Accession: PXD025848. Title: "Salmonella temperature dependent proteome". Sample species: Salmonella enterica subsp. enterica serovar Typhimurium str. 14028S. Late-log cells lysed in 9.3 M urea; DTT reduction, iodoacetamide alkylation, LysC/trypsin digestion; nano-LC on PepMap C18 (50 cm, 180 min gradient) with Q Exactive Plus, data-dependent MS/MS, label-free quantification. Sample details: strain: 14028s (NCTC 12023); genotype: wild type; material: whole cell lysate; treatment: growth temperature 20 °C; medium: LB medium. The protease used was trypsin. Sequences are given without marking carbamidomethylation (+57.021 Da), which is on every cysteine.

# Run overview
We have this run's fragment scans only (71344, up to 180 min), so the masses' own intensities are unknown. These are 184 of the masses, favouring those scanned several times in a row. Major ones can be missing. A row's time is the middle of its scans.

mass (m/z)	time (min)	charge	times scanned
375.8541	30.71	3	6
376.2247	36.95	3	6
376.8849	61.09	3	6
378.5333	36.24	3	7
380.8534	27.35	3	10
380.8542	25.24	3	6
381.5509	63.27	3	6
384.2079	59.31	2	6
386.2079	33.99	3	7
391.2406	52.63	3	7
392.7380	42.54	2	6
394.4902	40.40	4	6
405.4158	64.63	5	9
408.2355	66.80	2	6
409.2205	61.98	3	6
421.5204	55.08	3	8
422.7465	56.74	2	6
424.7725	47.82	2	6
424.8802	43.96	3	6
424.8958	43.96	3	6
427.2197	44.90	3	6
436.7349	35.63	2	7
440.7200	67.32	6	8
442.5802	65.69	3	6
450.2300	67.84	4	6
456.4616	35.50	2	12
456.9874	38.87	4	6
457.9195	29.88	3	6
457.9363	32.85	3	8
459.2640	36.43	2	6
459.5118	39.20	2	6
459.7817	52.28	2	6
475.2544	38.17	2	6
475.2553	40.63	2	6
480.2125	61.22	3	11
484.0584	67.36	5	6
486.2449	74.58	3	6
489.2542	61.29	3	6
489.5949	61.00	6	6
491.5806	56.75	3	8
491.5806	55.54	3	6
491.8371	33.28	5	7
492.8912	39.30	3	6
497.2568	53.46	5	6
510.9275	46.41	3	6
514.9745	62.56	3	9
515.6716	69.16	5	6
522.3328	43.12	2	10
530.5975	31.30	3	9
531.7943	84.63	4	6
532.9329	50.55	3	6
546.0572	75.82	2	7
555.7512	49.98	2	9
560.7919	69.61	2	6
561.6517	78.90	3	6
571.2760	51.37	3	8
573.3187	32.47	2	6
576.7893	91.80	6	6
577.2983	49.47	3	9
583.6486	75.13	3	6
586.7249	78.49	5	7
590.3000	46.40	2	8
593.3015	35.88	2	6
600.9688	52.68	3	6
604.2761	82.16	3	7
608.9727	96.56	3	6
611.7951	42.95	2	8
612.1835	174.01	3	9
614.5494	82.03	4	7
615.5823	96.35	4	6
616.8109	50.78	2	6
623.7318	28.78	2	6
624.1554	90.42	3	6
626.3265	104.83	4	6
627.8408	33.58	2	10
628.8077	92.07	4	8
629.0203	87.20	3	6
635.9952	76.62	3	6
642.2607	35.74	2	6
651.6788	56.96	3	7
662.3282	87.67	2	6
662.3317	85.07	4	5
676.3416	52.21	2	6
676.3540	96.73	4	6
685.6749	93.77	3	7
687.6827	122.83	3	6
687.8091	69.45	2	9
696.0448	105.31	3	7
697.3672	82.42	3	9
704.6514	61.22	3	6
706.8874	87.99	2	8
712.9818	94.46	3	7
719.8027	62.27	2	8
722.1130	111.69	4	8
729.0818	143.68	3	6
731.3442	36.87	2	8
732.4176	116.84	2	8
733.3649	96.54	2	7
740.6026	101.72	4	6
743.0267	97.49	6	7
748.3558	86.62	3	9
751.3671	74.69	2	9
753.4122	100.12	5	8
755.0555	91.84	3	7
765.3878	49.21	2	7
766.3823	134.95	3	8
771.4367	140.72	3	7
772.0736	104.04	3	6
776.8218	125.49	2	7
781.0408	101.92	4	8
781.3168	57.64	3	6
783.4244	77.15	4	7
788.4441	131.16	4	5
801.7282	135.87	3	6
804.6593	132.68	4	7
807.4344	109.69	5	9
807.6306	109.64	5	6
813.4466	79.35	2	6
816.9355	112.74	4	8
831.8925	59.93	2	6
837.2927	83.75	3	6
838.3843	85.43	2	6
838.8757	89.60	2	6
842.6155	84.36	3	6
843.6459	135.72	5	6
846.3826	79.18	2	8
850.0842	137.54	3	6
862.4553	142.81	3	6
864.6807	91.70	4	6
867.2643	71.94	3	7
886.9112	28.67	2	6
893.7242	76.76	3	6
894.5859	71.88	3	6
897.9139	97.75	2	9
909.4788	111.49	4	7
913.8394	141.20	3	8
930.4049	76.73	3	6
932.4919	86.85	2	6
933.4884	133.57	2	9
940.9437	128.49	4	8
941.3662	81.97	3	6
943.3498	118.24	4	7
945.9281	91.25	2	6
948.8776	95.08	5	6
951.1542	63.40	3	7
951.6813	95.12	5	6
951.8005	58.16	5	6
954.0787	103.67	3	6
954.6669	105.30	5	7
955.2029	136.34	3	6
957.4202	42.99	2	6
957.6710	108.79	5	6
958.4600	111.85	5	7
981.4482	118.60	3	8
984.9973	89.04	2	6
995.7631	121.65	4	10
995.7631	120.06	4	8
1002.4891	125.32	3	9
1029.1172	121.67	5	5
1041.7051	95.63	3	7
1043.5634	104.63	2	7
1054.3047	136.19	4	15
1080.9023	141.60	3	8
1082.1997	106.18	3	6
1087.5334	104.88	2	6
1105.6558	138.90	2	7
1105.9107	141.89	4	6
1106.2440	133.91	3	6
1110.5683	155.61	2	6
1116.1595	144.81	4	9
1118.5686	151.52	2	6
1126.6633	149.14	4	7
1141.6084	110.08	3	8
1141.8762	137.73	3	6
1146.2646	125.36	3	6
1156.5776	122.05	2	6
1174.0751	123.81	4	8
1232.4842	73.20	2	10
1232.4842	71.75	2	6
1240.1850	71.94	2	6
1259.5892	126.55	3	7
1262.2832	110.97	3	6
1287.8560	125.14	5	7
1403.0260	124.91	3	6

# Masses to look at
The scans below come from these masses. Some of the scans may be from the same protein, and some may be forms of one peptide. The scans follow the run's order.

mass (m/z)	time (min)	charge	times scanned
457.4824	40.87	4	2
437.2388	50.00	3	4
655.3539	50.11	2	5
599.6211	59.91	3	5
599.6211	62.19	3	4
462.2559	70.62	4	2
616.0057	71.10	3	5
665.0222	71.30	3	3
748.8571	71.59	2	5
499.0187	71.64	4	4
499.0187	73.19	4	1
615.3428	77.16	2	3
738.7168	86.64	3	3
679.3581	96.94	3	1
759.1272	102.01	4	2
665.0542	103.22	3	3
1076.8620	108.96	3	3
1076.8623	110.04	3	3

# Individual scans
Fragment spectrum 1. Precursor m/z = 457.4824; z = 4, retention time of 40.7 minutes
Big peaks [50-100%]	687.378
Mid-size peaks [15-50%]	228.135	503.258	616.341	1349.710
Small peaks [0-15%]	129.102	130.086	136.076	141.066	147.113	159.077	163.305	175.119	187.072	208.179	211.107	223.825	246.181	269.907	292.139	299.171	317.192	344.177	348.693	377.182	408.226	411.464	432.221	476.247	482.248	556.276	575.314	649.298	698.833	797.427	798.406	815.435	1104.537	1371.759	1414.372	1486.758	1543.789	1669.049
Suggested sequence: GEPGHPDAEARTTYVVK [0.90]
Protein: D-galactose/methyl-galactoside binding periplasmic protein MglB (mglB, P23905)
Marked peaks: y1 147.113, y2 246.181, y12 1349.710, y13 1486.758, y14 1543.789, b2 187.072, y1-H2O 129.102, y1-NH3 130.086, a2 159.077, PGH internal 292.139, imm Y 136.076
Looks chimeric with: VQALADAAR/2 at m/z 457.76, with y1 175.119, b2 228.135, b3 299.171, y3 317.192, y4 432.221, y5 503.258, y6 616.341, y7 687.378, y8 815.435

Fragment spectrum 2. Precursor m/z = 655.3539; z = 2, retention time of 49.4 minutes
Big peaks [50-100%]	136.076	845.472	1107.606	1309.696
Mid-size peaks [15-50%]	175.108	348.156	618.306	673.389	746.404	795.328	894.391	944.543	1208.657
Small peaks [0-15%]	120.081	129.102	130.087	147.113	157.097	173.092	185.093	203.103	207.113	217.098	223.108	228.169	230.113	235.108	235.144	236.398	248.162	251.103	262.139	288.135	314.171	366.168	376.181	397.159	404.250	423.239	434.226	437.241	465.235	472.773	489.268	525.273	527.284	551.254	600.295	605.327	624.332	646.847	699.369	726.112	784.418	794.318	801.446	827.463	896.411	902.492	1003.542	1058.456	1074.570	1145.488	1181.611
Suggested sequence: TTYVVKELNDK [0.99]
Protein: D-galactose/methyl-galactoside binding periplasmic protein MglB (mglB, P23905)
Marked peaks: y1 147.113, y2 262.139, y3 376.181, y4 489.268, y5 618.306, y6 746.404, y7 845.472, y7²⁺ 423.239, y8 944.543, y8²⁺ 472.773, y9 1107.606, y10 1208.657, b2 203.103, b3 366.168, b4 465.235, y1-H2O 129.102, y1-NH3 130.087, y5-H2O 600.295, y7-H2O 827.463, b2-H2O 185.093, b3-H2O 348.156, a2 175.108, a4 437.241, parent-NH3²⁺ 646.847, parent 1309.696, VK internal 228.169, imm Y 136.076

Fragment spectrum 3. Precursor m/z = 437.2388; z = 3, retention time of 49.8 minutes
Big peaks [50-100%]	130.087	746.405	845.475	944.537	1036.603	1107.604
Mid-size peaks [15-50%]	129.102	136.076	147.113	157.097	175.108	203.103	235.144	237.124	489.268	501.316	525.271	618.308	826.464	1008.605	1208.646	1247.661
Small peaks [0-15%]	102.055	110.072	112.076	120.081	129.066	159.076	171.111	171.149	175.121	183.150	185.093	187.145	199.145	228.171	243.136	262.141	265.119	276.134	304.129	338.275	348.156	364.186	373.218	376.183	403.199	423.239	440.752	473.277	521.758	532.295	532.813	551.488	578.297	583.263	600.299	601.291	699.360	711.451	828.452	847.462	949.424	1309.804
The same neutral mass as scan 2, in a different charge state and at about the same time. Recurring here: that scan's y4, y5, y6, y7, y7²⁺, y8, y9 and y10.
Suggested sequence: TTYVVKELNDK [0.99]
Protein: D-galactose/methyl-galactoside binding periplasmic protein MglB (mglB, P23905)
Marked peaks: y1 147.113, y2 262.141, y3 376.183, y4 489.268, y5 618.308, y6 746.405, y7 845.475, y7²⁺ 423.239, y8 944.537, y9 1107.604, y10 1208.646, b2 203.103, y1-H2O 129.102, y1-NH3 130.087, y5-H2O 600.299, y5-NH3 601.291, y7-NH3 828.452, b2-H2O 185.093, b3-H2O 348.156, a2 175.108, VV-CO internal 171.149, VV internal 199.145, VK internal 228.171, TY-CO internal 237.124, EL internal 243.136, TY internal 265.119, TYV internal 364.186, imm E 102.055, imm Y 136.076

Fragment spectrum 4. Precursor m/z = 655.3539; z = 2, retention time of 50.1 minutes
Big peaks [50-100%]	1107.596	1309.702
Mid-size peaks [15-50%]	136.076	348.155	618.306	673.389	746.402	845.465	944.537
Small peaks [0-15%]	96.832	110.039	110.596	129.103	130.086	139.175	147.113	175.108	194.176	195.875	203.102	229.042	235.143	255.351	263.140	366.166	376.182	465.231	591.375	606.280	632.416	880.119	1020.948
The same precursor as scan 2. Shared peaks include that scan's b4, y1, y3, y5, y6, y7, y8 and y9.
Suggested sequence: TTYVVKELNDK [0.99]
Protein: D-galactose/methyl-galactoside binding periplasmic protein MglB (mglB, P23905)
Marked peaks: y1 147.113, y3 376.182, y5 618.306, y6 746.402, y7 845.465, y8 944.537, y9 1107.596, b2 203.102, b3 366.166, b4 465.231, y1-H2O 129.103, y1-NH3 130.086, b3-H2O 348.155, a2 175.108, parent 1309.702, YV-CO internal 235.143, YV internal 263.140, imm Y 136.076

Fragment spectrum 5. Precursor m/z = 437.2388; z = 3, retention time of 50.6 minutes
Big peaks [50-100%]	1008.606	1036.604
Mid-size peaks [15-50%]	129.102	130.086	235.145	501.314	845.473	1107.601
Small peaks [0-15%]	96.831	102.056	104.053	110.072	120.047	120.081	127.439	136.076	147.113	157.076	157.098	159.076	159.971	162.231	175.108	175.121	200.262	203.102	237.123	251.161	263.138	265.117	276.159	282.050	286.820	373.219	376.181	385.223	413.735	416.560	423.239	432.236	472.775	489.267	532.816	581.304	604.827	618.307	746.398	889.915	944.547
The same precursor as scan 3. Recurring here: that scan's y3, y4, y5, y6, y7, y7²⁺, y8 and y9.
Suggested sequence: TTYVVKELNDK [0.99]
Protein: D-galactose/methyl-galactoside binding periplasmic protein MglB (mglB, P23905)
Marked peaks: y1 147.113, y3 376.181, y4 489.267, y5 618.307, y6 746.398, y7 845.473, y7²⁺ 423.239, y8 944.547, y8²⁺ 472.775, y9 1107.601, y10²⁺ 604.827, b2 203.102, y1-H2O 129.102, y1-NH3 130.086, a2 175.108, imm E 102.056, imm Y 136.076

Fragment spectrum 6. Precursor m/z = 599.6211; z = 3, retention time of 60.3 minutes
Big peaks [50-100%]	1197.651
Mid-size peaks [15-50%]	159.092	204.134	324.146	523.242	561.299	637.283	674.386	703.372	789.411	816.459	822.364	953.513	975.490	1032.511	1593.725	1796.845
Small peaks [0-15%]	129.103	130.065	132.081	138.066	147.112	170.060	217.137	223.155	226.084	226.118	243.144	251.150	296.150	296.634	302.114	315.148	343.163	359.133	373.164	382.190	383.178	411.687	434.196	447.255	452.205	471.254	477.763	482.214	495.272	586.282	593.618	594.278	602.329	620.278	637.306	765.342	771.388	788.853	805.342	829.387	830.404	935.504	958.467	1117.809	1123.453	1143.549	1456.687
Suggested sequence: HWQANQGWDLNKDGK [0.99]
Protein: D-galactose/methyl-galactoside binding periplasmic protein MglB (mglB, P23905)
Marked peaks: y1 147.112, y2 204.134, y4 447.255, y5 561.299, y6 674.386, y7 789.411, y8 975.490, y9 1032.511, y14²⁺ 830.404, b2 324.146, b3 452.205, b4 523.242, b5 637.283, b6 765.342, b6²⁺ 383.178, b7 822.364, b7²⁺ 411.687, b13 1593.725, y1-H2O 129.103, y8-NH3 958.467, y10-NH3 1143.549, y13-NH3 1456.687, b3-H2O 434.196, b7-NH3 805.342, b13-NH3²⁺ 788.853, a2 296.150, parent-H2O³⁺ 593.618, parent 1796.845, NK internal 243.144, WD internal 302.114, WQ internal 315.148, DLN internal 343.163, GWD internal 359.133, DLNK internal 471.254, imm W 159.092
Looks chimeric with: MLHLTVEQAR/2 at m/z 599.33, with b3 382.190, b4 495.272, y5 602.329, y6 703.372, y7 816.459, y8 953.513

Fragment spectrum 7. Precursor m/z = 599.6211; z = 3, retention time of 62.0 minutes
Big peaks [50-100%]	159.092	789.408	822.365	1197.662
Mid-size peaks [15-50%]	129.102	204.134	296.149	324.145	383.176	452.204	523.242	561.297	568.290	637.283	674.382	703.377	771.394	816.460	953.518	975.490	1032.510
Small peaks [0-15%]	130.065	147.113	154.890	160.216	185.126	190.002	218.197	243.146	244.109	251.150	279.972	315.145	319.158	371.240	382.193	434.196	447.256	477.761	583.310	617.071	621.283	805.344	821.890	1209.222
Same precursor as scan 6, but 2 min later. The peaks in common include scan 6's y1, y2, y4, y5, y6, y7, y8 and y9.
Suggested sequence: HWQANQGWDLNKDGK [0.99]
Protein: D-galactose/methyl-galactoside binding periplasmic protein MglB (mglB, P23905)
Marked peaks: y1 147.113, y2 204.134, y3 319.158, y4 447.256, y5 561.297, y6 674.382, y7 789.408, y8 975.490, y9 1032.510, b2 324.145, b3 452.204, b4 523.242, b5 637.283, b6²⁺ 383.176, b7 822.365, y1-H2O 129.102, y7-H2O 771.394, y14-NH3²⁺ 821.890, b3-H2O 434.196, b7-NH3 805.344, a2 296.149, NK internal 243.146, GW internal 244.109, WQ internal 315.145, imm W 159.092

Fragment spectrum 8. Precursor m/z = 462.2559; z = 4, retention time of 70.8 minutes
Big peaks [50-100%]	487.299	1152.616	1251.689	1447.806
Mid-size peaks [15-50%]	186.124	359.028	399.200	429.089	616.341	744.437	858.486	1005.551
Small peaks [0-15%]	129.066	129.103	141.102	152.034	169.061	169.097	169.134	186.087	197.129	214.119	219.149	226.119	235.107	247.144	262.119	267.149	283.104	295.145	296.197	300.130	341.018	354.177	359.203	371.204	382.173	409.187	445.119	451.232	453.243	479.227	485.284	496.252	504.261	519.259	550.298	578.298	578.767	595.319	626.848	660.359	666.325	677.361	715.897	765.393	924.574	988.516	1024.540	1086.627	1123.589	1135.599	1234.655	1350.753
Suggested sequence: GQNVPVVFFNKEPSRK [0.99]
Protein: D-galactose/methyl-galactoside binding periplasmic protein MglB (mglB, P23905)
Marked peaks: y4 487.299, y5 616.341, y6 744.437, y7 858.486, y8 1005.551, y9 1152.616, y10 1251.689, y11 1350.753, y12 1447.806, b2 186.087, b3 300.130, b4 399.200, b5 496.252, b6 595.319, y1-H2O 129.103, y9-NH3 1135.599, y10-NH3 1234.655, y12-NH3²⁺ 715.897, b2-NH3 169.061, b3-NH3 283.104, b4-NH3 382.173, b5-NH3 479.227, b6-NH3 578.298, b7-NH3 677.361, a4 371.204, VP-CO internal 169.134, NV-CO internal 186.124, VP internal 197.129, NV internal 214.119, VF-CO internal 219.149, VF internal 247.144, FN internal 262.119, FF-CO internal 267.149, FF internal 295.145, VPV internal 296.197, FFN internal 409.187, FNKE internal 519.259

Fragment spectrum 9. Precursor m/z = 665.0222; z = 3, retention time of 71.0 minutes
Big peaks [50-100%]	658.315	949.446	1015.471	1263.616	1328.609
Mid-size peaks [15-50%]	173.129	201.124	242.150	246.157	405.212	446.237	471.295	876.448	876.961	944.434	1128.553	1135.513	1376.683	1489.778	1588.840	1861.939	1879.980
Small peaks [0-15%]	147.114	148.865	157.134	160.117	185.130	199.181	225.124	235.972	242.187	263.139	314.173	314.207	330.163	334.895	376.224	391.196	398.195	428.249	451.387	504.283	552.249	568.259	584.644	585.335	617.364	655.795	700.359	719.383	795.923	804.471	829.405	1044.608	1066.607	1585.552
Suggested sequence: IQYVLLKGEPGHPDAEAR [0.99]
Protein: D-galactose/methyl-galactoside binding periplasmic protein MglB (mglB, P23905)
Marked peaks: y2 246.157, y4 446.237, y6 658.315, y7²⁺ 398.195, y9 949.446, y11 1135.513, y11²⁺ 568.259, y12 1263.616, y13 1376.683, y14 1489.778, y15 1588.840, y16²⁺ 876.448, y16³⁺ 584.644, y17 1879.980, b2 242.150, b3 405.212, b4 504.283, b5 617.364, b9 1044.608, y17-H2O 1861.939, b2-NH3 225.124, LK internal 242.187, YV internal 263.139, YVL internal 376.224, QYV internal 391.196, LKGE internal 428.249
Looks chimeric with: SLIADEDNPNLK/2 at m/z 664.84, with y1 147.114, b2 201.124, b3 314.207, y4 471.295, y5 585.335, y6 700.359, y7 829.405, y8 944.434, y9 1015.471, y10 1128.553

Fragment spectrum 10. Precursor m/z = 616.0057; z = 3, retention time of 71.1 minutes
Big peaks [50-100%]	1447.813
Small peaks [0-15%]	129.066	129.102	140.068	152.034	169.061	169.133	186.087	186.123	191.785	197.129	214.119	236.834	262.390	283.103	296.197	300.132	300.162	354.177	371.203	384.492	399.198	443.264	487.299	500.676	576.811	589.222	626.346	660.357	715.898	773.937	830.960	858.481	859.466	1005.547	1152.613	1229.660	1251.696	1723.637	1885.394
Same neutral mass as scan 8, in a different charge state and at about the same time. Shared peaks include that scan's b3, b4, y4, y7, y8, y9, y10 and y12.
Suggested sequence: GQNVPVVFFNKEPSRK [0.99]
Protein: D-galactose/methyl-galactoside binding periplasmic protein MglB (mglB, P23905)
Marked peaks: y4 487.299, y7 858.481, y8 1005.547, y9 1152.613, y9²⁺ 576.811, y10 1251.696, y10²⁺ 626.346, y12 1447.813, y13²⁺ 773.937, y14²⁺ 830.960, b2 186.087, b3 300.132, b4 399.198, y1-H2O 129.102, y5-NH3²⁺ 300.162, y12-NH3²⁺ 715.898, b2-NH3 169.061, b3-NH3 283.103, a4 371.203, VP-CO internal 169.133, NV-CO internal 186.123, VP internal 197.129, NV internal 214.119, VPV internal 296.197, PVVF internal 443.264

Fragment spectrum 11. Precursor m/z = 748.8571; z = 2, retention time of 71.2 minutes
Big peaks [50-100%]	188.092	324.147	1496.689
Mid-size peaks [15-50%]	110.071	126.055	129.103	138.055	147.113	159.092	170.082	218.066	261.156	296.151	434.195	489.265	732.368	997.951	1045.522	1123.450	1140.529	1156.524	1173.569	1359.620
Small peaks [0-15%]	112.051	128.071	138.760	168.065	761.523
Compared with scan 6, the neutral mass is about 300.14 Da lighter. The peaks in common include that scan's b2 and y1. Moved by the same mass: scan 6's y5 to 261.156 (y2 here), y7 to 489.265 (y4 here), y9 to 732.368 (y6 here).
Suggested sequence: HWQANQGWDLNK [0.99]
Protein: D-galactose/methyl-galactoside binding periplasmic protein MglB (mglB, P23905)
Marked peaks: y1 147.113, y2 261.156, y4 489.265, y6 732.368, y9 1045.522, y10 1173.569, b2 324.147, y1-H2O 129.103, y10-NH3 1156.524, b3-H2O 434.195, a2 296.151, imm H 110.071, imm W 159.092

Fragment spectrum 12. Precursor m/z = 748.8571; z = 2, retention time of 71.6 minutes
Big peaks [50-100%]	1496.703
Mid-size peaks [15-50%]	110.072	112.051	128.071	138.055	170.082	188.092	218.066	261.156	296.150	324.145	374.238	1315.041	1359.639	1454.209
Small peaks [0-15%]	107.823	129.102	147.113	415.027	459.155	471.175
The same precursor as scan 11 and at about the same time. Recurring here: scan 11's b2, y1 and y2.
Suggested sequence: HWQANQGWDLNK [0.90]
Protein: D-galactose/methyl-galactoside binding periplasmic protein MglB (mglB, P23905)
Marked peaks: y1 147.113, y2 261.156, y3 374.238, y11 1359.639, b2 324.145, y1-H2O 129.102, a2 296.150, parent 1496.703, imm H 110.072

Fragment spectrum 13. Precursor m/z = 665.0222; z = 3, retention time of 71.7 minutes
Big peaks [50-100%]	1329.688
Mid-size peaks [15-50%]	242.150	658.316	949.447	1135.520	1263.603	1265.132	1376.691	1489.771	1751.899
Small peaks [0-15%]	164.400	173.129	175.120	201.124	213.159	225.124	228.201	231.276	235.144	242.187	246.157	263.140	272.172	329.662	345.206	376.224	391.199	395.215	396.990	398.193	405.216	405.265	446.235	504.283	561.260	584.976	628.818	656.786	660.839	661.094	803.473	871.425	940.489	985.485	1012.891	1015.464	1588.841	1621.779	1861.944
The same precursor as scan 9. Recurring here: that scan's y6, y7²⁺, y9, y11, y12, y13, y14 and y15.
Suggested sequence: IQYVLLKGEPGHPDAEAR [0.99]
Protein: D-galactose/methyl-galactoside binding periplasmic protein MglB (mglB, P23905)
Marked peaks: y1 175.120, y2 246.157, y4 446.235, y5 561.260, y6 658.316, y6²⁺ 329.662, y7²⁺ 398.193, y9 949.447, y11 1135.520, y12 1263.603, y13 1376.691, y14 1489.771, y15 1588.841, y16 1751.899, y17²⁺ 940.489, b2 242.150, b3 405.216, b4 504.283, y17-H2O 1861.944, b2-NH3 225.124, VL internal 213.159, YV-CO internal 235.144, LK internal 242.187, YV internal 263.140, YVL internal 376.224, QYV internal 391.199

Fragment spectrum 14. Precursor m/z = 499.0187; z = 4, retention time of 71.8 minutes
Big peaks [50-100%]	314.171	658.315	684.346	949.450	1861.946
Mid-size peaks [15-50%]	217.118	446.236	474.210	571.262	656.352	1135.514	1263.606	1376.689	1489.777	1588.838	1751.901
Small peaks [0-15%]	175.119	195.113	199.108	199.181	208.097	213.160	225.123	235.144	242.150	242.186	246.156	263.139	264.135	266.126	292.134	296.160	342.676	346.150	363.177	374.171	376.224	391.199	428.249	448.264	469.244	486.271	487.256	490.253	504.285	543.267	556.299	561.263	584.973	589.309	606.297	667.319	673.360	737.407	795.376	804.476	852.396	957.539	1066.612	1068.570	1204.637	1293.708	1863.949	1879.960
The same neutral mass as scan 9, at another charge. Recurring here: that scan's y6, y9, y11, y12, y13, y14, y15 and y17.
Suggested sequence: IQYVLLKGEPGHPDAEAR [0.99]
Protein: D-galactose/methyl-galactoside binding periplasmic protein MglB (mglB, P23905)
Marked peaks: y1 175.119, y2 246.156, y4 446.236, y5 561.263, y6 658.315, y7 795.376, y8 852.396, y9 949.450, y11 1135.514, y12 1263.606, y13 1376.689, y14 1489.777, y15 1588.838, y16 1751.901, y17 1879.960, b2 242.150, b4 504.285, y17-H2O 1861.946, b2-NH3 225.123, b4-H2O 486.271, b4-NH3 487.256, VL internal 213.160, YV-CO internal 235.144, LK internal 242.186, YV internal 263.139, YVL internal 376.224, QYV internal 391.199, LKGE internal 428.249

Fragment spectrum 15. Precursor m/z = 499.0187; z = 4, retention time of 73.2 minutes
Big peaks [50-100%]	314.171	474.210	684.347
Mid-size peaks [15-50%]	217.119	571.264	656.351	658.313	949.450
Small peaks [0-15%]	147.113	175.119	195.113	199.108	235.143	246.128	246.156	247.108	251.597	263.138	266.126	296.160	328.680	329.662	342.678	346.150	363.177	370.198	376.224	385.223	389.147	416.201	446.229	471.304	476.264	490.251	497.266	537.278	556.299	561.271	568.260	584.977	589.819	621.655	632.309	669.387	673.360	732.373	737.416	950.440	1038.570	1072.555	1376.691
The same precursor as scan 14. The peaks in common include that scan's y1, y2, y4, y5, y6, y9 and y13.
Suggested sequence: IQYVLLKGEPGHPDAEAR [0.99]
Protein: D-galactose/methyl-galactoside binding periplasmic protein MglB (mglB, P23905)
Marked peaks: y1 175.119, y2 246.156, y4 446.229, y5 561.271, y6 658.313, y6²⁺ 329.662, y9 949.450, y11²⁺ 568.260, y12²⁺ 632.309, y13 1376.691, y14³⁺ 497.266

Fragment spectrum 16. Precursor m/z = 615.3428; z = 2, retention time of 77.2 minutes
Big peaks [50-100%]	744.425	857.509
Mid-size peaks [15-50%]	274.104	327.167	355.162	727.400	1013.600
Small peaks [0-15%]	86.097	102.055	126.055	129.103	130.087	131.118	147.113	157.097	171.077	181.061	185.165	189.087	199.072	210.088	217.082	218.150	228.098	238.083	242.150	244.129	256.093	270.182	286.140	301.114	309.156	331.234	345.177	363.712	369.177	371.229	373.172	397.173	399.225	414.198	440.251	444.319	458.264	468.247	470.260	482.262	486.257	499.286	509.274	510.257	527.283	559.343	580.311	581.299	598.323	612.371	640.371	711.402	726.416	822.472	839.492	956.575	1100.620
Suggested sequence: ESGVIQGDLIAK [0.99]
Protein: D-galactose/methyl-galactoside binding periplasmic protein MglB (mglB, P23905)
Marked peaks: y1 147.113, y2 218.150, y3 331.234, y4 444.319, y5 559.343, y7 744.425, y8 857.509, y9 956.575, y10 1013.600, b2 217.082, b3 274.104, b4 373.172, b5 486.257, y1-H2O 129.103, y1-NH3 130.087, y7-H2O 726.416, y7-NH3 727.400, y7-H2O²⁺ 363.712, y8-H2O 839.492, b2-H2O 199.072, b3-H2O 256.093, b4-H2O 355.162, b5-H2O 468.247, a1 102.055, a2 189.087, a4 345.177, a5 458.264, GV internal 157.097, IQ internal 242.150, SGV internal 244.129, GVI internal 270.182, GDL internal 286.140, QGD internal 301.114, GDLI internal 399.225, IQGD internal 414.198, imm L/I 86.097

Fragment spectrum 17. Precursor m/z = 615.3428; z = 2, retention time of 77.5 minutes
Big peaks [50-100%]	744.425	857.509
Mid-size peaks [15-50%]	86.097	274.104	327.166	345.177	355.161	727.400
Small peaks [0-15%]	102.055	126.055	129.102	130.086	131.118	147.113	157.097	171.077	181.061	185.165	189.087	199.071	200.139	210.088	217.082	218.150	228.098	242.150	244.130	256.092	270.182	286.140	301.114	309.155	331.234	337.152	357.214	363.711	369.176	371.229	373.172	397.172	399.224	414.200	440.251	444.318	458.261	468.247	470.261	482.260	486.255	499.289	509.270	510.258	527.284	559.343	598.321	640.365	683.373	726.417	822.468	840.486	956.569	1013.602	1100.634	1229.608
Same precursor as scan 16 and at about the same time. Shared peaks include that scan's y1, y2, y3, y4, y5, y7, y8 and y10.
Suggested sequence: ESGVIQGDLIAK [0.99]
Protein: D-galactose/methyl-galactoside binding periplasmic protein MglB (mglB, P23905)
Marked peaks: y1 147.113, y2 218.150, y3 331.234, y4 444.318, y5 559.343, y7 744.425, y8 857.509, y10 1013.602, y11 1100.634, b2 217.082, b3 274.104, b4 373.172, b5 486.255, y1-H2O 129.102, y1-NH3 130.086, y2-H2O 200.139, y7-H2O 726.417, y7-NH3 727.400, y7-H2O²⁺ 363.711, y8-NH3 840.486, b2-H2O 199.071, b3-H2O 256.092, b4-H2O 355.161, b5-H2O 468.247, a1 102.055, a2 189.087, a4 345.177, a5 458.261, GV internal 157.097, IQ internal 242.150, SGV internal 244.130, GVI internal 270.182, GDL internal 286.140, QGD internal 301.114, SGVI internal 357.214, GDLI internal 399.224, IQGD internal 414.200, imm L/I 86.097

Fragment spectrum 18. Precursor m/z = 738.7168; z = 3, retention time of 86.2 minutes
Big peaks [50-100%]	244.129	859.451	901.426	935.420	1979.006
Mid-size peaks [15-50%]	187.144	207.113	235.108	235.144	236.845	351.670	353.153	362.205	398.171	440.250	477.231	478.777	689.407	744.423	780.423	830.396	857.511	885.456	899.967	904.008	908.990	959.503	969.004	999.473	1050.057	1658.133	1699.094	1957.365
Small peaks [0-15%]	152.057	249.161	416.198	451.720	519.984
Suggested sequence: AYYVGTDSKESGVIQGDLIAK [0.90]
Protein: D-galactose/methyl-galactoside binding periplasmic protein MglB (mglB, P23905)
Marked peaks: y7 744.423, y8 857.511, y15²⁺ 780.423, y17²⁺ 859.451, y18²⁺ 908.990, b2 235.108, b3 398.171, b19-H2O 1979.006, a2 207.113, SGV internal 244.129

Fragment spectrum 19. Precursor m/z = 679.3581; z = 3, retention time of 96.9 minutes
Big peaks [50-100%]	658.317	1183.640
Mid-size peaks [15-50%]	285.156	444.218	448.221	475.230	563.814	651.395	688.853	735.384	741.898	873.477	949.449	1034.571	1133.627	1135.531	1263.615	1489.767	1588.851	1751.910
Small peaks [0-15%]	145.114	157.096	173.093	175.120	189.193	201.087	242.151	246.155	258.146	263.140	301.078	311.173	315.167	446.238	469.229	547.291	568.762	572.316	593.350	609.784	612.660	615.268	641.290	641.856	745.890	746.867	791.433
Relative to scan 14, this peptide measures about 43.01 Da heavier. The peaks in common include that scan's y4, y6, y9, y11, y12, y14, y15 and y16. Moved by the same mass: scan 14's b2 to 285.156, b4 to 547.291.
Suggested sequence: (carb)-IQYVLLKGEPGHPDAEAR [0.85] / anything else [0.15]
Protein: D-galactose/methyl-galactoside binding periplasmic protein MglB (mglB, P23905)
Marked peaks: y1 175.120, y2 246.155, y4 446.238, y6 658.317, y9 949.449, y9²⁺ 475.230, y11 1135.531, y12 1263.615, y13²⁺ 688.853, y14 1489.767, y15 1588.851, y16 1751.910, b1 157.096, b2 285.156, b3 448.221, b4 547.291, y6-NH3 641.290, AE-CO internal 173.093, AE internal 201.087, YV internal 263.140, KGE internal 315.167

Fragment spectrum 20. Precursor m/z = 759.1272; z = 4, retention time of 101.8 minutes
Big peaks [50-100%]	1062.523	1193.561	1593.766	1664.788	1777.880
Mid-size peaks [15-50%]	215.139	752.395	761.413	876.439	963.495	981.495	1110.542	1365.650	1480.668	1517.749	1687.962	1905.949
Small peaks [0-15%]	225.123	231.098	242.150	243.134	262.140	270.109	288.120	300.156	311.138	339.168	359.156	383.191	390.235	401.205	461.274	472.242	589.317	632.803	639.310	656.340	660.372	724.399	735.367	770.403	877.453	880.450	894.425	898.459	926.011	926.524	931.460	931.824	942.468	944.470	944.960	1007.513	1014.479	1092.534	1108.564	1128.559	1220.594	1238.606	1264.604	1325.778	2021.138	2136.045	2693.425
Suggested sequence: ELNDKGIQTEQLALDTAMWDTAQAKDK [0.99]
Protein: D-galactose/methyl-galactoside binding periplasmic protein MglB (mglB, P23905)
Marked peaks: y2 262.140, y3 390.235, y4 461.274, y6 660.372, y7 761.413, y8 876.439, y9 1062.523, y10 1193.561, y11 1264.604, y11²⁺ 632.803, y12 1365.650, y13 1480.668, y14 1593.766, y15 1664.788, y16 1777.880, y17 1905.949, y19 2136.045, b2 243.134, b7 770.403, b8 898.459, b10 1128.559, y17-H2O²⁺ 944.470, y17-NH3²⁺ 944.960, b2-H2O 225.123, b3-H2O 339.168, b6-H2O 639.310, b7-H2O 752.395, b8-H2O 880.450, b9-H2O 981.495, b10-H2O 1110.542, b11-H2O 1238.606, a2 215.139, TE internal 231.098, IQ internal 242.150, DTA-H2O internal 270.109, DTA internal 288.120, ALD internal 300.156, QTE internal 359.156, ALDT internal 401.205, IQTE internal 472.242

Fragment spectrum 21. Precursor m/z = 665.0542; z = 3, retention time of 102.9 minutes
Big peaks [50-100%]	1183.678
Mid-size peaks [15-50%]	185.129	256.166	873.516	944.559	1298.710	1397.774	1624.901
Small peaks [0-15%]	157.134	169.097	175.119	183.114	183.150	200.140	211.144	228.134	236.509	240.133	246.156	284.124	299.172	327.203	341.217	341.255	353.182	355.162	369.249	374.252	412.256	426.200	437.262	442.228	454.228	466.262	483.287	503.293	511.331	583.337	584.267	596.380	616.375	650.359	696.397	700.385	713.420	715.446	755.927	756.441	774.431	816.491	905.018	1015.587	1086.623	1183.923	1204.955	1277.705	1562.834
Suggested sequence: ALAINLVDPAAAGTVIEKAR [0.99]
Protein: D-galactose/methyl-galactoside binding periplasmic protein MglB (mglB, P23905)
Marked peaks: y1 175.119, y2 246.156, y3 374.252, y4 503.293, y5 616.375, y6 715.446, y7 816.491, y8 873.516, y8²⁺ 437.262, y9 944.559, y10 1015.587, y11 1086.623, y12 1183.678, y13 1298.710, y14 1397.774, y15²⁺ 755.927, y16 1624.901, y18²⁺ 905.018, b2 185.129, b3 256.166, b4 369.249, b5 483.287, b6 596.380, y12-H2O²⁺ 583.337, b5-NH3 466.262, a2 157.134, a4 341.255, PA internal 169.097, KA internal 200.140, IN internal 228.134, PAA internal 240.133, DPA internal 284.124, AIN internal 299.172, NLV internal 327.203, INL internal 341.217, DPAA internal 355.162, LAIN internal 412.256, NLVD internal 442.228

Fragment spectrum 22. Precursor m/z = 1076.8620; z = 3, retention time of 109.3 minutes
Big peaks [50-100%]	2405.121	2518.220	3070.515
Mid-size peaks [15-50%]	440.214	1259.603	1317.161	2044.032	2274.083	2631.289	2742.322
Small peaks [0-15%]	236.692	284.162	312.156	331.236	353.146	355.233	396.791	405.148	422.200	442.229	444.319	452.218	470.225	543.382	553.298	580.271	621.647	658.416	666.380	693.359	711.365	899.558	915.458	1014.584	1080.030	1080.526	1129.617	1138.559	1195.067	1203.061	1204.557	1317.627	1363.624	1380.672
Suggested sequence: SAPDVQLLMNDSQNDQSKQN(deam)DQIDVLLAK [0.80] / SAPDVQLLMNDSQN(deam)DQSKQNDQIDVLLAK [0.05] / SAPDVQLLMN(deam)DSQNDQSKQNDQIDVLLAK [0.05]
Protein: D-galactose/methyl-galactoside binding periplasmic protein MglB (mglB, P23905)
Marked peaks (first sequence): y3 331.236, y4 444.319, y5 543.382, y6 658.416, y8 899.558, y9 1014.584, y10 1129.617, y16²⁺ 915.458, y19²⁺ 1080.526, y20 2274.083, y21 2405.121, y21²⁺ 1203.061, y22 2518.220, y22²⁺ 1259.603, y23 2631.289, y27 3070.515, b5 470.225, b7 711.365, y24-NH3 2742.322, b4-H2O 353.146, b5-H2O 452.218, b6-H2O 580.271, b7-H2O 693.359, a5 442.229, PDV internal 312.156, QLL internal 355.233, PDVQ internal 440.214, PDVQL internal 553.298, PDVQLL internal 666.380

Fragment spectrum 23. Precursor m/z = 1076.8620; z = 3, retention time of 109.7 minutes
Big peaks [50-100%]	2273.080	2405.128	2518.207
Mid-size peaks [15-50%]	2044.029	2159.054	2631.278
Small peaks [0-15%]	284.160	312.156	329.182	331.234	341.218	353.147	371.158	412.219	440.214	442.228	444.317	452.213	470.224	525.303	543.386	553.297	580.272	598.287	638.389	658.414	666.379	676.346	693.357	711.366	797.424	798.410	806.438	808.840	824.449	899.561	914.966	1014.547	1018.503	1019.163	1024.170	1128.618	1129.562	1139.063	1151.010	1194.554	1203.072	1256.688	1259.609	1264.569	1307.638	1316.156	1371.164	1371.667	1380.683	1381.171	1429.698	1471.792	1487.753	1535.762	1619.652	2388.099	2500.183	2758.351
Suggested sequence: SAPDVQLLMN(deam)DSQNDQSKQNDQIDVLLAK [0.90]
Protein: D-galactose/methyl-galactoside binding periplasmic protein MglB (mglB, P23905)
Marked peaks: y3 331.234, y4 444.317, y5 543.386, y6 658.414, y8 899.561, y10 1128.618, y11 1256.688, y13 1471.792, y16²⁺ 914.966, y18 2044.029, y19 2159.054, y21 2405.128, y21²⁺ 1203.072, y22 2518.207, y22²⁺ 1259.609, y23 2631.278, y23²⁺ 1316.156, y25²⁺ 1429.698, y27²⁺ 1535.762, y27³⁺ 1024.170, b4 371.158, b5 470.224, b6 598.287, b7 711.366, b8 824.449, y21-NH3 2388.099, y21-NH3²⁺ 1194.554, y22-H2O 2500.183, y23-NH3²⁺ 1307.638, y24-H2O²⁺ 1371.164, y24-NH3²⁺ 1371.667, b4-H2O 353.147, b5-H2O 452.213, b6-H2O 580.272, b7-H2O 693.357, b8-H2O 806.438, a5 442.228, PDV internal 312.156, VQL internal 341.218, PDVQ internal 440.214, PDVQL internal 553.297, PDVQLL internal 666.379

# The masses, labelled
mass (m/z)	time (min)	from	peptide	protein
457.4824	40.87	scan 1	GEPGHPDAEARTTYVVK	mglB
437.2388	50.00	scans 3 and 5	TTYVVKELNDK	mglB
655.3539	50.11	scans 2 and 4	TTYVVKELNDK	mglB
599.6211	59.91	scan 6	HWQANQGWDLNKDGK	mglB
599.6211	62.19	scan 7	HWQANQGWDLNKDGK	mglB
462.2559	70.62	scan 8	GQNVPVVFFNKEPSRK	mglB
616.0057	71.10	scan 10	GQNVPVVFFNKEPSRK	mglB
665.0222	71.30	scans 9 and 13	IQYVLLKGEPGHPDAEAR	mglB
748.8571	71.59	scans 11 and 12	HWQANQGWDLNK	mglB
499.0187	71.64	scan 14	IQYVLLKGEPGHPDAEAR	mglB
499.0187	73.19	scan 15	IQYVLLKGEPGHPDAEAR	mglB
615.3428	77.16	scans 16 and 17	ESGVIQGDLIAK	mglB
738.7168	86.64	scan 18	AYYVGTDSKESGVIQGDLIAK	mglB
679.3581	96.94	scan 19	(carb)-IQYVLLKGEPGHPDAEAR	mglB
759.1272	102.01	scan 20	ELNDKGIQTEQLALDTAMWDTAQAKDK	mglB
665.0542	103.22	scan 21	ALAINLVDPAAAGTVIEKAR	mglB
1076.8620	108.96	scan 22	SAPDVQLLMNDSQNDQSKQN(deam)DQIDVLLAK (site uncertain)	mglB
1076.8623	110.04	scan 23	SAPDVQLLMN(deam)DSQNDQSKQNDQIDVLLAK	mglB

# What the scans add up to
- Scans 1, 2, 3, 4, 5, 6, 7, 8, 9, 10, 11, 12, 13, 14, 15, 16, 17, 18, 19, 20, 21, 22 and 23: 11 peptides of D-galactose/methyl-galactoside binding periplasmic protein MglB (mglB, P23905). These scans cover residues 53-81, 85-120 and 128-214 of its 332 residues.